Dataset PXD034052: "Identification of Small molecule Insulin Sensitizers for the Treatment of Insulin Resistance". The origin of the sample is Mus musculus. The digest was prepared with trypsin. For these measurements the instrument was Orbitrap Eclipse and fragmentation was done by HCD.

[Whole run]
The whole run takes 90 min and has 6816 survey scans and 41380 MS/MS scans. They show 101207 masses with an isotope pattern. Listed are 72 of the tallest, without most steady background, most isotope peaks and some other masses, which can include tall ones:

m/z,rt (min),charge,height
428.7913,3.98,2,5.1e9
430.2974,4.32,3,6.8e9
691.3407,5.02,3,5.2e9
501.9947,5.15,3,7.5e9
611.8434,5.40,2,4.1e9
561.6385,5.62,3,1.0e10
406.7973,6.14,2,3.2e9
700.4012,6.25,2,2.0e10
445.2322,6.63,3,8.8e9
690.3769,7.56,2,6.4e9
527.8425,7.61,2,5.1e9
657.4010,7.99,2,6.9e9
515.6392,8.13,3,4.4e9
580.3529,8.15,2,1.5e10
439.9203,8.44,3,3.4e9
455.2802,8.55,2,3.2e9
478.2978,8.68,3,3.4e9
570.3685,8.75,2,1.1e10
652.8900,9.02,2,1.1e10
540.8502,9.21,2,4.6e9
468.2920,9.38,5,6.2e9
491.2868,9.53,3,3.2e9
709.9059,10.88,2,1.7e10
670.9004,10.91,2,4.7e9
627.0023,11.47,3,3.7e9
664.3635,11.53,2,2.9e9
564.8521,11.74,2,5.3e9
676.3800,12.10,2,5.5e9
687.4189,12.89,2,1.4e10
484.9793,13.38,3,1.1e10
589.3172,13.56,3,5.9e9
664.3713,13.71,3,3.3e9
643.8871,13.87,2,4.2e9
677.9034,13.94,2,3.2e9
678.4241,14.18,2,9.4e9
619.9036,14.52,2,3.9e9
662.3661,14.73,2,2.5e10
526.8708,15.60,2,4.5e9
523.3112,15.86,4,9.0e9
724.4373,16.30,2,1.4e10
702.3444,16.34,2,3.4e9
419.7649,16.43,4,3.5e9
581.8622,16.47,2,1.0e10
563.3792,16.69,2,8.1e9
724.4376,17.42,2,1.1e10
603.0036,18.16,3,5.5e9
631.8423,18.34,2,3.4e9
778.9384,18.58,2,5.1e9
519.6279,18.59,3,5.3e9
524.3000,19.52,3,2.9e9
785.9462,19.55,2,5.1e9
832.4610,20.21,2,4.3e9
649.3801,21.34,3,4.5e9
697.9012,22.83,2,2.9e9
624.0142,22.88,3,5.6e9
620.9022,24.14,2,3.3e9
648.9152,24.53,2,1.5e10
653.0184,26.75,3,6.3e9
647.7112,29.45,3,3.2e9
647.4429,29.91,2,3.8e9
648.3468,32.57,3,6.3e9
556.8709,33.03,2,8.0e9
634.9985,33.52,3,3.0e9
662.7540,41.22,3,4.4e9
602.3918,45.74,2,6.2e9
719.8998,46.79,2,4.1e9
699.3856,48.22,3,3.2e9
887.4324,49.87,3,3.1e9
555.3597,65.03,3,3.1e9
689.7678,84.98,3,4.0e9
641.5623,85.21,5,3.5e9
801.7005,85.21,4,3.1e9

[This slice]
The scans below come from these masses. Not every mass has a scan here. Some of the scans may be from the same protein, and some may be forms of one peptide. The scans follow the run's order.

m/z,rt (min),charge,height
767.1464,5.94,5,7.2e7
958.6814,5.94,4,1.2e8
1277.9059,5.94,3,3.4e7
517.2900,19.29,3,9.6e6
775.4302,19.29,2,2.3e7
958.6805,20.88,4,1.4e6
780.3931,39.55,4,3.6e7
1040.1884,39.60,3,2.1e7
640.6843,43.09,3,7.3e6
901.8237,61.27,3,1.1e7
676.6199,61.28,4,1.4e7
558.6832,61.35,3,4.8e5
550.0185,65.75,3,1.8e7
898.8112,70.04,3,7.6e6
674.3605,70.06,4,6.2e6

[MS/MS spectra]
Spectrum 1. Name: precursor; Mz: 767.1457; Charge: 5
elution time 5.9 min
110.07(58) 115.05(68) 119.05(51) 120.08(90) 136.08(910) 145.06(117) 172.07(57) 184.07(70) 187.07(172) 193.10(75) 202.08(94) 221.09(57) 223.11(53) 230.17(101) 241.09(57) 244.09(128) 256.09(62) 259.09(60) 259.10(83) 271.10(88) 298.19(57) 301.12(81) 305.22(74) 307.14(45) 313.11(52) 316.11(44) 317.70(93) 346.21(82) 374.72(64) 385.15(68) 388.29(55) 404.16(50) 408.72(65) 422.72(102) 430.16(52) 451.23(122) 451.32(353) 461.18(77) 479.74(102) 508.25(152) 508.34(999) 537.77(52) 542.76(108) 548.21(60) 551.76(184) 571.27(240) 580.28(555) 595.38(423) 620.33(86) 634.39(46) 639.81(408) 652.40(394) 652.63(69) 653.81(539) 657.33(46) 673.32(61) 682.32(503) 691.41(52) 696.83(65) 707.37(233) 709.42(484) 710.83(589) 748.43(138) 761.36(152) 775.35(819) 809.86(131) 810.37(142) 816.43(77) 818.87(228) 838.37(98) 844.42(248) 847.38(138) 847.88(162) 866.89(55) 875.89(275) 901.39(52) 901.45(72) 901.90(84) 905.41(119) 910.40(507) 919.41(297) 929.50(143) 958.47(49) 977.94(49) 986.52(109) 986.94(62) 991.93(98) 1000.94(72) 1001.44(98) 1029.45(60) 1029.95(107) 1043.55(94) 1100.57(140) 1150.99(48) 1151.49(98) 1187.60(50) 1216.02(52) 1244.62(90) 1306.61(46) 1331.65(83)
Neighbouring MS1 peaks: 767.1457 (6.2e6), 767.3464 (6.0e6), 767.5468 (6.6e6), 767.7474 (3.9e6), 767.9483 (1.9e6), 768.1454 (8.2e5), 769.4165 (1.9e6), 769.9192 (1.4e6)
Fragment ions: 508.34 -> y2; 136.08 -> Y immonium; 775.35 -> b16++; 710.83 -> b15++; 580.28 -> b12++; 653.81 -> b13++; 910.40 -> b20-H2O++; 682.32 -> b14++; 709.42 -> y5; 595.38 -> y3; 652.40 -> y4; 451.32 -> y1; 919.41 -> b20++; 875.89 -> b19++; 844.42 -> b7; 571.27 -> b12-H2O++; 707.37 -> b6; 818.87 -> b17++; 551.76 -> b11++; 187.07 -> int(GE); 847.88 -> b18++ isotope; 508.25 -> b10++; 929.50 -> y7; 810.37 -> b17-H2O++ isotope; 1100.57 -> y10; 847.38 -> b18++; 748.43 -> y6-H2O; 809.86 -> b17-H2O++; 244.09 -> int(GGE); 451.23 -> b8++; 145.06 -> int(GS); 986.52 -> y8; 542.76 -> b11-H2O++; 1029.95 -> b22++ isotope; 479.74 -> b9++; 422.72 -> b7++; 1151.49 -> b25++ isotope; 991.93 -> b21-H2O++; 838.37 -> b18-H2O++; 1001.44 -> b21++ isotope; 202.08 -> int(GSG); 1043.55 -> y9; 317.70 -> y4-H2O++; 120.08 -> F immonium; 1244.62 -> y12; 620.33 -> b5; 1331.65 -> y13; 259.10 -> int(GSGG); 346.21 -> y5-H2O++; 301.12 -> int(GGGE); 816.43 -> a7; 193.10 -> int(YG-CO); 305.22 -> whole tag; 901.45 -> b8; 1000.94 -> b21++; 184.07 -> int(GSG-H2O); 115.05 -> int(GG); 374.72 -> y6-H2O++; 673.32 -> b14-H2O++; 259.09 -> int(EE); 1029.45 -> b22++; 110.07 -> H immonium; 221.09 -> int(YG); 298.19 -> y3++; 172.07 -> int(GGG); 866.89 -> b19-H2O++; 691.41 -> y5-H2O; 1187.60 -> y11; 958.47 -> b9; 1150.99 -> b25++; 1306.61 -> b13; 657.33 -> y13-H2O++; 634.39 -> y4-H2O; 316.11 -> int(GEE)
Peptide: (tmtpro)-GGSGGSHGGGSGFGGESGGSYGGGEEASGSGGGYGGGSGK(tmtpro) (99%)

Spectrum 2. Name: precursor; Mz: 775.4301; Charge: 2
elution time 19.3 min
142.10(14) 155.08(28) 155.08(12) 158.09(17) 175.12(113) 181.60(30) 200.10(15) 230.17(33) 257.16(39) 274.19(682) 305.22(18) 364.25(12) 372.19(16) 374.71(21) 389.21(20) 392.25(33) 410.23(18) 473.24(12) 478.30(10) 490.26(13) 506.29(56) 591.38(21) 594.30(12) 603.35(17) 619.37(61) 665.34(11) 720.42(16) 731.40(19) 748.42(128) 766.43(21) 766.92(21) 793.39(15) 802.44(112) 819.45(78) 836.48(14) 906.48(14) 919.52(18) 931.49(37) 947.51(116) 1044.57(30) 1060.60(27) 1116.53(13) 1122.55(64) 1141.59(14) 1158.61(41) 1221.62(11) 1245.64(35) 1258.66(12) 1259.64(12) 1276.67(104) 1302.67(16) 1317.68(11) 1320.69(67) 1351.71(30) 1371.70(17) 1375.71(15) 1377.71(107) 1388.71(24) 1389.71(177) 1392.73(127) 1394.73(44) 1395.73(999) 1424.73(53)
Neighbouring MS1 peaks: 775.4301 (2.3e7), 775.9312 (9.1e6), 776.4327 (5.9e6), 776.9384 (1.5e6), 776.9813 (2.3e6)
Fragment ions: 274.19 -> y2; 748.42 -> b4; 947.51 -> b6; 175.12 -> y1; 802.44 -> y7; 1276.67 -> b9; 819.45 -> b5; 619.37 -> b3; 506.29 -> b2; 1158.61 -> y10; 257.16 -> y2-NH3; 931.49 -> y8; 392.25 -> b1; 1044.57 -> y9; 1060.60 -> b7; 591.38 -> a3; 766.43 -> precursor-H2O++; 766.92 -> precursor-NH3++; 389.21 -> y3; 731.40 -> y6; 919.52 -> a6; 305.22 -> whole tag; 603.35 -> y5; 158.09 -> y1-NH3; 372.19 -> y3-NH3; 720.42 -> a4; 200.10 -> int(AQ); 1141.59 -> y10-NH3; 490.26 -> y4; 473.24 -> y4-NH3; 1258.66 -> b9-H2O; 1259.64 -> b9-NH3; 364.25 -> a1; 478.30 -> a2
Peptide: (tmtpro)-SNLEAQITDVR (99%)

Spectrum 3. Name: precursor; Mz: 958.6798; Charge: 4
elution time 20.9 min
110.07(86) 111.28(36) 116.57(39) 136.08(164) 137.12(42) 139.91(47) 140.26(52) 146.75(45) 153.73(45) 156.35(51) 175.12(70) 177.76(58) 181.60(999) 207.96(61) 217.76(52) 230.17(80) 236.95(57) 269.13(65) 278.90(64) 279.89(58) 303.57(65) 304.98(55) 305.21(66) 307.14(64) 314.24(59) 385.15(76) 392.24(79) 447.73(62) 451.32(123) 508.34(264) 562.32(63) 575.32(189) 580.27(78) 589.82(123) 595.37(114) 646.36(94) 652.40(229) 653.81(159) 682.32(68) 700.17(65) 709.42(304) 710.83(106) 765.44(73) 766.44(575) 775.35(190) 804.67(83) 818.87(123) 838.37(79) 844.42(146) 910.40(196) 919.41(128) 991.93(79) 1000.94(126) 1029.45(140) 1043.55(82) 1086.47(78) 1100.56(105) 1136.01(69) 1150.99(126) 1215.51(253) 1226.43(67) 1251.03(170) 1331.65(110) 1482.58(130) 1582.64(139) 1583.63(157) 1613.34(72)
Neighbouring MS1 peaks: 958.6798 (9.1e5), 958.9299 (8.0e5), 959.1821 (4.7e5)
Same neutral mass as scan 1, at another charge, but 15 min later. Recurring here: scan 1's y1, y2, y3, y4, y5, y9, y10 and y13.
Fragment ions: 766.44 -> y6; 709.42 -> y5; 508.34 -> y2; 1215.51 -> b26++; 652.40 -> y4; 910.40 -> b20-H2O++; 775.35 -> b16++; 1251.03 -> b27++; 136.08 -> Y immonium; 653.81 -> b13++; 844.42 -> b7; 1029.45 -> b22++; 919.41 -> b20++; 1150.99 -> b25++; 1000.94 -> b21++; 451.32 -> y1; 818.87 -> b17++; 595.37 -> y3; 1331.65 -> y13; 710.83 -> b15++; 1100.56 -> y10; 110.07 -> H immonium; 1043.55 -> y9; 838.37 -> b18-H2O++; 991.93 -> b21-H2O++; 1086.47 -> b24++; 580.27 -> b12++; 682.32 -> b14++; 305.21 -> whole tag
Peptide: (tmtpro)-GGSGGSHGGGSGFGGESGGSYGGGEEASGSGGGYGGGSGK(tmtpro) (99%)

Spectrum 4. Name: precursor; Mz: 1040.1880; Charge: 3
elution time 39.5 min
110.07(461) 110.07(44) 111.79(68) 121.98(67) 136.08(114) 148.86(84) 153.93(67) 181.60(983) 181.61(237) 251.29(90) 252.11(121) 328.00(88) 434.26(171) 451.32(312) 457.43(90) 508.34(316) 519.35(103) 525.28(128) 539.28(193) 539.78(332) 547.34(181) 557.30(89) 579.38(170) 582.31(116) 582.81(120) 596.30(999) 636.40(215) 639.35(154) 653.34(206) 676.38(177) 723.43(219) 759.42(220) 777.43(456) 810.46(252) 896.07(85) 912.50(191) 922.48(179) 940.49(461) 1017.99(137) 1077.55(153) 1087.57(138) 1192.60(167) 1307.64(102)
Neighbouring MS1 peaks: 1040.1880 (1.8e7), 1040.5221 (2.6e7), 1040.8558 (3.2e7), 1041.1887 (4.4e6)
Fragment ions: 596.30 -> b7++; 940.49 -> b5; 110.07 -> H immonium; 777.43 -> b4; 508.34 -> y2; 451.32 -> y1; 810.46 -> y6; 759.42 -> b4-H2O; 723.43 -> y5; 636.40 -> y4; 539.28 -> b6++; 912.50 -> a5; 547.34 -> b2; 922.48 -> b5-H2O; 676.38 -> b3; 434.26 -> b1; 579.38 -> y3; 1077.55 -> b6; 252.11 -> int(HN); 136.08 -> Y immonium; 519.35 -> a2
Peptide: (tmtpro)-EIETYHNLLEGGQEDFESSGAGK(tmtpro) (99%)

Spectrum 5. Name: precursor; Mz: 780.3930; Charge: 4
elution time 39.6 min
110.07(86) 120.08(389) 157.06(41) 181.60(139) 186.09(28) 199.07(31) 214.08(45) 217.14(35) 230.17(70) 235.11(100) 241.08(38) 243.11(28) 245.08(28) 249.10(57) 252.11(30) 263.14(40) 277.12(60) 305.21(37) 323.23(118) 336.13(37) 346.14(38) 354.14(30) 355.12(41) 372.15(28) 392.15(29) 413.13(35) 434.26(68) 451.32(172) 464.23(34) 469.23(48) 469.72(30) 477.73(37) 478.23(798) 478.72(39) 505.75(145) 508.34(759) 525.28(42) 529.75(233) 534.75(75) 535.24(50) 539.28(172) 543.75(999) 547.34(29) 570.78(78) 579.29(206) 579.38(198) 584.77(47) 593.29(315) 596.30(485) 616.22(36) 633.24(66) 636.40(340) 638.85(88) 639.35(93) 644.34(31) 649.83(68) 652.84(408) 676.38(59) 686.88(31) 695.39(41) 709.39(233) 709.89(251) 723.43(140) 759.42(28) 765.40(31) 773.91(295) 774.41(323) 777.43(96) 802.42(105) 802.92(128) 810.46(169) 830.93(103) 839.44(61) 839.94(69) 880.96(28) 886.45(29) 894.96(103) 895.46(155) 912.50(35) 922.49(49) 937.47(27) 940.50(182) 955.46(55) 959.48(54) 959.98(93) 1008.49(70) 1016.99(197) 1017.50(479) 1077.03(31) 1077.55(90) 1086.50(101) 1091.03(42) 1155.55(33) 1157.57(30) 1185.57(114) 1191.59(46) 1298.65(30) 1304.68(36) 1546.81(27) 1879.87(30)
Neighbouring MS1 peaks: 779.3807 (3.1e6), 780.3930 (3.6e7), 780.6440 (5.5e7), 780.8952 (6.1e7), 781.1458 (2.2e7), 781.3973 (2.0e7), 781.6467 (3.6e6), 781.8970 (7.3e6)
The same neutral mass as scan 4, at another charge and at about the same time. The peaks in common include scan 4's b6++, b7++, y1, y2, y3, y4, y5 and y6.
Fragment ions: 508.34 -> y2; 596.30 -> b7++; 652.84 -> b8++; 120.08 -> F immonium; 636.40 -> y4; 774.41 -> b10++ isotope; 773.91 -> b10++; 709.89 -> b9++ isotope; 709.39 -> b9++; 579.38 -> y3; 1016.99 -> b15++; 940.50 -> b5; 539.28 -> b6++; 451.32 -> y1; 810.46 -> y6; 895.46 -> b13++ isotope; 723.43 -> y5; 802.92 -> b11++ isotope; 802.42 -> b11++; 894.96 -> b13++; 830.93 -> b12++; 777.43 -> b4; 959.98 -> b14++ isotope; 1077.55 -> b6; 110.07 -> H immonium; 1008.49 -> b15-NH3++; 434.26 -> b1; 277.12 -> int(FE); 676.38 -> b3; 959.48 -> b14++; 922.49 -> b5-H2O; 1191.59 -> b7; 305.21 -> whole tag; 1304.68 -> b8; 912.50 -> a5; 765.40 -> b10-NH3++; 252.11 -> int(HN); 392.15 -> int(EDF); 886.45 -> b13-NH3++; 547.34 -> b2; 759.42 -> b4-H2O; 372.15 -> int(EGGQ); 186.09 -> int(GQ); 243.11 -> int(GGQ); 245.08 -> int(ED); 1546.81 -> b10
Peptide: (tmtpro)-EIETYHNLLEGGQEDFESSGAGK(tmtpro) (99%)

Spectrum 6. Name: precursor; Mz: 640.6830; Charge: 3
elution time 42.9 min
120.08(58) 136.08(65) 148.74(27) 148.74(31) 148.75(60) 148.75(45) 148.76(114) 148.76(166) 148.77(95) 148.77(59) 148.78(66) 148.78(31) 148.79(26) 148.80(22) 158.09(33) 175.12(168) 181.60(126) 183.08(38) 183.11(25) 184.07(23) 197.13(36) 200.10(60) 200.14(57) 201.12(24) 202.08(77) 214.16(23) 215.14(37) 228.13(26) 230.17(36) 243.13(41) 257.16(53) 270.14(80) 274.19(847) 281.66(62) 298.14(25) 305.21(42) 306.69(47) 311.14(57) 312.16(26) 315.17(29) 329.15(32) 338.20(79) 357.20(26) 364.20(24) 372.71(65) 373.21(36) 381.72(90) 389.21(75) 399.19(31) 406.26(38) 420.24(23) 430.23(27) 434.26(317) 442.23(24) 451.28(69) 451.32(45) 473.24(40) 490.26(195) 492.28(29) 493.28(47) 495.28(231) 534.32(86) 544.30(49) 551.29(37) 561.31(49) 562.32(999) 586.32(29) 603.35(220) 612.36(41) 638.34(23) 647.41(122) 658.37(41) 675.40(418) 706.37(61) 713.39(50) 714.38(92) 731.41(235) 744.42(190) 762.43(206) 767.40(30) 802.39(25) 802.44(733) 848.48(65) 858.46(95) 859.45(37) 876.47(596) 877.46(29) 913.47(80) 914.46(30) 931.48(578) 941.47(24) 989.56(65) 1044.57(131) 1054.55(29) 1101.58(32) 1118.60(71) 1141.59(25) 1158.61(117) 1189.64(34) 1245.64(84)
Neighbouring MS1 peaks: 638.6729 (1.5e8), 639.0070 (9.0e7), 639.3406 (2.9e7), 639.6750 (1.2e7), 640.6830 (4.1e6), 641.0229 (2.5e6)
Relative to scan 2, the neutral mass is about 370.18 Da heavier. The peaks in common include scan 2's y3, y4, y5, y6, y7, y8, y9 and y10. Shifted by that mass: that scan's b1 to 762.43 (b4 here), b2 to 876.47 (b5 here), b3 to 989.56 (b6 here), b4 to 1118.60 (b7 here), b5 to 1189.64 (b8 here).
Fragment ions: 562.32 -> b2; 274.19 -> y2; 802.44 -> y7; 876.47 -> b5; 931.48 -> y8; 675.40 -> b3; 434.26 -> b1; 731.41 -> y6; 603.35 -> y5; 762.43 -> b4; 490.26 -> y4; 744.42 -> b4-H2O; 175.12 -> y1; 1044.57 -> y9; 647.41 -> a3; 1158.61 -> y10; 858.46 -> b5-H2O; 714.38 -> y6-NH3; 534.32 -> a2; 1245.64 -> y11; 913.47 -> y8-H2O; 202.08 -> int(SN); 389.21 -> y3; 1118.60 -> b7; 848.48 -> a5; 989.56 -> b6; 200.10 -> int(AQ); 311.14 -> int(EAQ-H2O); 200.14 -> int(NL-CO); 257.16 -> y2-NH3; 713.39 -> y6-H2O; 544.30 -> b2-H2O; 305.21 -> whole tag; 243.13 -> int(LE); 658.37 -> b3-NH3; 473.24 -> y4-NH3; 406.26 -> a1; 859.45 -> b5-NH3; 215.14 -> int(IT); 197.13 -> int(IT-H2O); 1189.64 -> b8; 158.09 -> y1-NH3; 1101.58 -> b7-NH3; 329.15 -> int(EAQ); 914.46 -> y8-NH3; 586.32 -> y5-NH3; 315.17 -> int(ISN); 228.13 -> int(NL); 357.20 -> y6-H2O++; 183.11 -> int(IS-H2O); 1141.59 -> y10-NH3; 201.12 -> int(IS); 442.23 -> int(LEAQ); 184.07 -> int(SN-H2O)
Peptide: (tmtpro)-EQISNLEAQITDVR (99%)

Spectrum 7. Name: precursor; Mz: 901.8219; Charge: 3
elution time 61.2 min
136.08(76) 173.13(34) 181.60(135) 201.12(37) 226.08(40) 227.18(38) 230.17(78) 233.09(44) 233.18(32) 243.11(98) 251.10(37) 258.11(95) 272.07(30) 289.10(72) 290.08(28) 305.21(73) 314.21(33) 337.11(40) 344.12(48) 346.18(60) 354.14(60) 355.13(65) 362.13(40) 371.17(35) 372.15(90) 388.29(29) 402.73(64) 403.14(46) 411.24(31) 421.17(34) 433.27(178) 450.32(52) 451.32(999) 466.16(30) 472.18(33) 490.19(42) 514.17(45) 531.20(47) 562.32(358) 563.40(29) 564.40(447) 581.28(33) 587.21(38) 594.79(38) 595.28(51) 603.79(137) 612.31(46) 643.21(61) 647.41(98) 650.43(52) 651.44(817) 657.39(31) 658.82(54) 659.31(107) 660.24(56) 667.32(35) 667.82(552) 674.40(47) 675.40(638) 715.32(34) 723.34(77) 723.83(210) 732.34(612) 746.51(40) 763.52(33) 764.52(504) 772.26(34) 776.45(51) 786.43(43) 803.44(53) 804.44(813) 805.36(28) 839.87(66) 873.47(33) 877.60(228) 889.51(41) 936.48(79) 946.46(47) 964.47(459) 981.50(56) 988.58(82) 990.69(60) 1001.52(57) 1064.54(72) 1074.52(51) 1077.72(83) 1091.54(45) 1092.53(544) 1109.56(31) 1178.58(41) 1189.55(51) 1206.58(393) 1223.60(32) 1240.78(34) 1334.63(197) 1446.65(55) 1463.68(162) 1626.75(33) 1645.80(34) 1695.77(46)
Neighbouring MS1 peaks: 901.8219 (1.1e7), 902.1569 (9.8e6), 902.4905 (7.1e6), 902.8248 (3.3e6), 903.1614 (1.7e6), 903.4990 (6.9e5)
Fragment ions: 451.32 -> y1; 651.44 -> y3; 804.44 -> b4; 675.40 -> b3; 1092.53 -> b6; 764.52 -> y4; 964.47 -> b5; 564.40 -> y2; 1206.58 -> b7; 562.32 -> b2; 877.60 -> y5; 1334.63 -> b8; 433.27 -> b1; 1463.68 -> b9; 243.11 -> int(QN); 647.41 -> a3; 258.11 -> int(QE); 372.15 -> int(NQE); 1077.72 -> y7; 936.48 -> a5; 136.08 -> Y immonium; 305.21 -> whole tag; 289.10 -> int(C(cam)Q); 1064.54 -> a6; 354.14 -> int(NQE-H2O); 990.69 -> y6; 1446.65 -> b9-NH3; 1074.52 -> b6-H2O; 776.45 -> a4; 1189.55 -> b7-NH3; 946.46 -> b5-H2O; 531.20 -> int(C(cam)QNQ); 403.14 -> int(C(cam)QN); 1695.77 -> b11-H2O; 233.09 -> int(YS-H2O); 786.43 -> b4-H2O; 1178.58 -> a7; 746.51 -> y4-H2O; 227.18 -> int(LL); 201.12 -> int(SL); 251.10 -> int(YS); 371.17 -> int(QNQ); 421.17 -> int(QEY); 1240.78 -> y8; 173.13 -> int(SL-CO); 314.21 -> int(SLL); 1626.75 -> b10; 657.39 -> b3-H2O; 272.07 -> int(EC(cam)-H2O); 290.08 -> int(EC(cam))
Peptide: (tmtpro)-QEIEC(cam)QNQEYSLLLSIK(tmtpro) (99%)

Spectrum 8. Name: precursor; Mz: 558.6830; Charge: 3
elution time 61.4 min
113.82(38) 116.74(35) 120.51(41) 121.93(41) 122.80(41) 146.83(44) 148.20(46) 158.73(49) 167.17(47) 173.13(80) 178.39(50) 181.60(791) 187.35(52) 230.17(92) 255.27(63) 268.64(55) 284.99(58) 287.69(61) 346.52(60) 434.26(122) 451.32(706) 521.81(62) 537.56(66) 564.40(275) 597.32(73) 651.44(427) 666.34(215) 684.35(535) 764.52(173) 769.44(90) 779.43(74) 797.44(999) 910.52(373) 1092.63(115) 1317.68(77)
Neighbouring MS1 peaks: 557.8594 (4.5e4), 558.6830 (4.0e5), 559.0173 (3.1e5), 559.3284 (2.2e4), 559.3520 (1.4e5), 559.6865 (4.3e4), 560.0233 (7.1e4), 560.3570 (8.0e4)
Against scan 7, this peptide measures about 1029.42 Da lighter. Shared peaks include scan 7's y1, y2, y3 and y4. Shifted by that mass: scan 7's b9 to 434.26 (b1 here), b10 to 597.32 (b2 here).
Fragment ions: 797.44 -> b4; 451.32 -> y1; 684.35 -> b3; 651.44 -> y3; 910.52 -> b5; 564.40 -> y2; 666.34 -> b3-H2O; 764.52 -> y4; 434.26 -> b1; 1092.63 -> b7-H2O; 769.44 -> a4; 779.43 -> b4-H2O; 597.32 -> b2
Peptide: (tmtpro)-EYSLLLSIK(tmtpro) (98%)

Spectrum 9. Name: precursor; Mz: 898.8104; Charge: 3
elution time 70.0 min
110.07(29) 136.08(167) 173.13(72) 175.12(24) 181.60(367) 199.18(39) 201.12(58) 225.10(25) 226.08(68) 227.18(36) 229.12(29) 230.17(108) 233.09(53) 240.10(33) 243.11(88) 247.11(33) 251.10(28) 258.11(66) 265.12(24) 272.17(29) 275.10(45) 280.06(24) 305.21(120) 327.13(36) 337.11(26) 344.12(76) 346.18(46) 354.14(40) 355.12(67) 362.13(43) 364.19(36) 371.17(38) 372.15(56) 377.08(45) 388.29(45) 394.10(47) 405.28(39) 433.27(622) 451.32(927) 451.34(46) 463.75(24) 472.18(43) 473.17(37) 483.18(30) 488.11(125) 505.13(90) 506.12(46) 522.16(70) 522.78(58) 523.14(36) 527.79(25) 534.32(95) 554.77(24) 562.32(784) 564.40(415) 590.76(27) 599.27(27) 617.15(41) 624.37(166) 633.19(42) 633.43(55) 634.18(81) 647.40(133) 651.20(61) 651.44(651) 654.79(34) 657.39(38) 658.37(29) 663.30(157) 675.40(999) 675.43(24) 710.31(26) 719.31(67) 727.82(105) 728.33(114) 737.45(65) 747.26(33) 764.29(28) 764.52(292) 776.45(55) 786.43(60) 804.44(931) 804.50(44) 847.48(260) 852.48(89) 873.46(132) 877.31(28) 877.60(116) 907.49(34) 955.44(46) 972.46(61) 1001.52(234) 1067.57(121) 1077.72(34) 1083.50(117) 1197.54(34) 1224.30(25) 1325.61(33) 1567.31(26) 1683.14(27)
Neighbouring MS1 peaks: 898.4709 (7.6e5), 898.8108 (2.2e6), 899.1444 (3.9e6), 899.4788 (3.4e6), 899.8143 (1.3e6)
Against scan 7, the neutral mass is about 9.03 Da lighter. The peaks in common include that scan's b3, b4, y1, y2, y3, y4, y5 and y7. Moved by the same mass: that scan's b5 to 955.44, b6 to 1083.50, b7 to 1197.54, b8 to 1325.61.
Fragment ions: 675.40 -> b3; 804.44 -> b4; 451.32 -> y1; 562.32 -> b2; 651.44 -> y3; 433.27 -> b1; 564.40 -> y2; 764.52 -> y4; 136.08 -> Y immonium; 647.40 -> a3; 305.21 -> whole tag; 1083.50 -> b6; 877.60 -> y5; 534.32 -> a2; 243.11 -> int(QN); 173.13 -> int(SL-CO); 522.16 -> int(C(triox)QNQ); 258.11 -> int(QE); 786.43 -> b4-H2O; 201.12 -> int(SL); 372.15 -> int(NQE); 776.45 -> a4; 633.43 -> y3-H2O; 233.09 -> int(YS-H2O); 394.10 -> int(C(triox)QN); 346.18 -> int(YSL-H2O); 955.44 -> b5; 354.14 -> int(NQE-H2O); 405.28 -> a1; 199.18 -> int(LL-CO); 657.39 -> b3-H2O; 371.17 -> int(QNQ); 364.19 -> int(YSL); 523.14 -> int(EC(triox)QN); 227.18 -> int(LL); 1077.72 -> y7; 1197.54 -> b7; 240.10 -> int(QE-H2O); 1325.61 -> b8; 658.37 -> b3-NH3; 251.10 -> int(YS); 280.06 -> int(C(triox)Q)
Peptide: (tmtpro)-QEIEC(triox)QNQEYSLLLSIK(tmtpro) (90%)

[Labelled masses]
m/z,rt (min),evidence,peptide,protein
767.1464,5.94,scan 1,(tmtpro)-GGSGGSHGGGSGFGGESGGSYGGGEEASGSGGGYGGGSGK(tmtpro),"KRT9 of Homo sapiens (or a close relative), a contaminant"
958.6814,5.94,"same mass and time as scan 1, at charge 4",(tmtpro)-GGSGGSHGGGSGFGGESGGSYGGGEEASGSGGGYGGGSGK(tmtpro),"KRT9 of Homo sapiens (or a close relative), a contaminant"
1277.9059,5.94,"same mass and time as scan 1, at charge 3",(tmtpro)-GGSGGSHGGGSGFGGESGGSYGGGEEASGSGGGYGGGSGK(tmtpro),"KRT9 of Homo sapiens (or a close relative), a contaminant"
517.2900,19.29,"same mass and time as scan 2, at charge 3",(tmtpro)-SNLEAQITDVR,"KRT9 of Homo sapiens (or a close relative), a contaminant"
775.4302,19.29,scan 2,(tmtpro)-SNLEAQITDVR,"KRT9 of Homo sapiens (or a close relative), a contaminant"
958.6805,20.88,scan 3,(tmtpro)-GGSGGSHGGGSGFGGESGGSYGGGEEASGSGGGYGGGSGK(tmtpro),"KRT9 of Homo sapiens (or a close relative), a contaminant"
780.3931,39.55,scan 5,(tmtpro)-EIETYHNLLEGGQEDFESSGAGK(tmtpro),"KRT9 of Homo sapiens (or a close relative), a contaminant"
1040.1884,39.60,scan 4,(tmtpro)-EIETYHNLLEGGQEDFESSGAGK(tmtpro),"KRT9 of Homo sapiens (or a close relative), a contaminant"
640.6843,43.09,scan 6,(tmtpro)-EQISNLEAQITDVR,"KRT9 of Homo sapiens (or a close relative), a contaminant"
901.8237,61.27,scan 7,(tmtpro)-QEIEC(cam)QNQEYSLLLSIK(tmtpro),"KRT9 of Homo sapiens (or a close relative), a contaminant"
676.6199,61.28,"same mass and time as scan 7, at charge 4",(tmtpro)-QEIEC(cam)QNQEYSLLLSIK(tmtpro),"KRT9 of Homo sapiens (or a close relative), a contaminant"
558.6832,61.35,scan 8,(tmtpro)-EYSLLLSIK(tmtpro),"KRT9 of Homo sapiens (or a close relative), a contaminant"
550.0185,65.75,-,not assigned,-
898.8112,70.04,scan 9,(tmtpro)-QEIEC(triox)QNQEYSLLLSIK(tmtpro),"KRT9 of Homo sapiens (or a close relative), a contaminant"
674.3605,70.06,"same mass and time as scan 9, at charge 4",(tmtpro)-QEIEC(triox)QNQEYSLLLSIK(tmtpro),"KRT9 of Homo sapiens (or a close relative), a contaminant"

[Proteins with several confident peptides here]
- Scans 1, 2, 3, 4, 5, 6, 7, 8 and 9: 6 peptides of Keratin, type I cytoskeletal 9 (KRT9, P35527, Homo sapiens), a common contaminant. These scans cover residues 414-444, 450-472 and 580-619 of its 623 residues.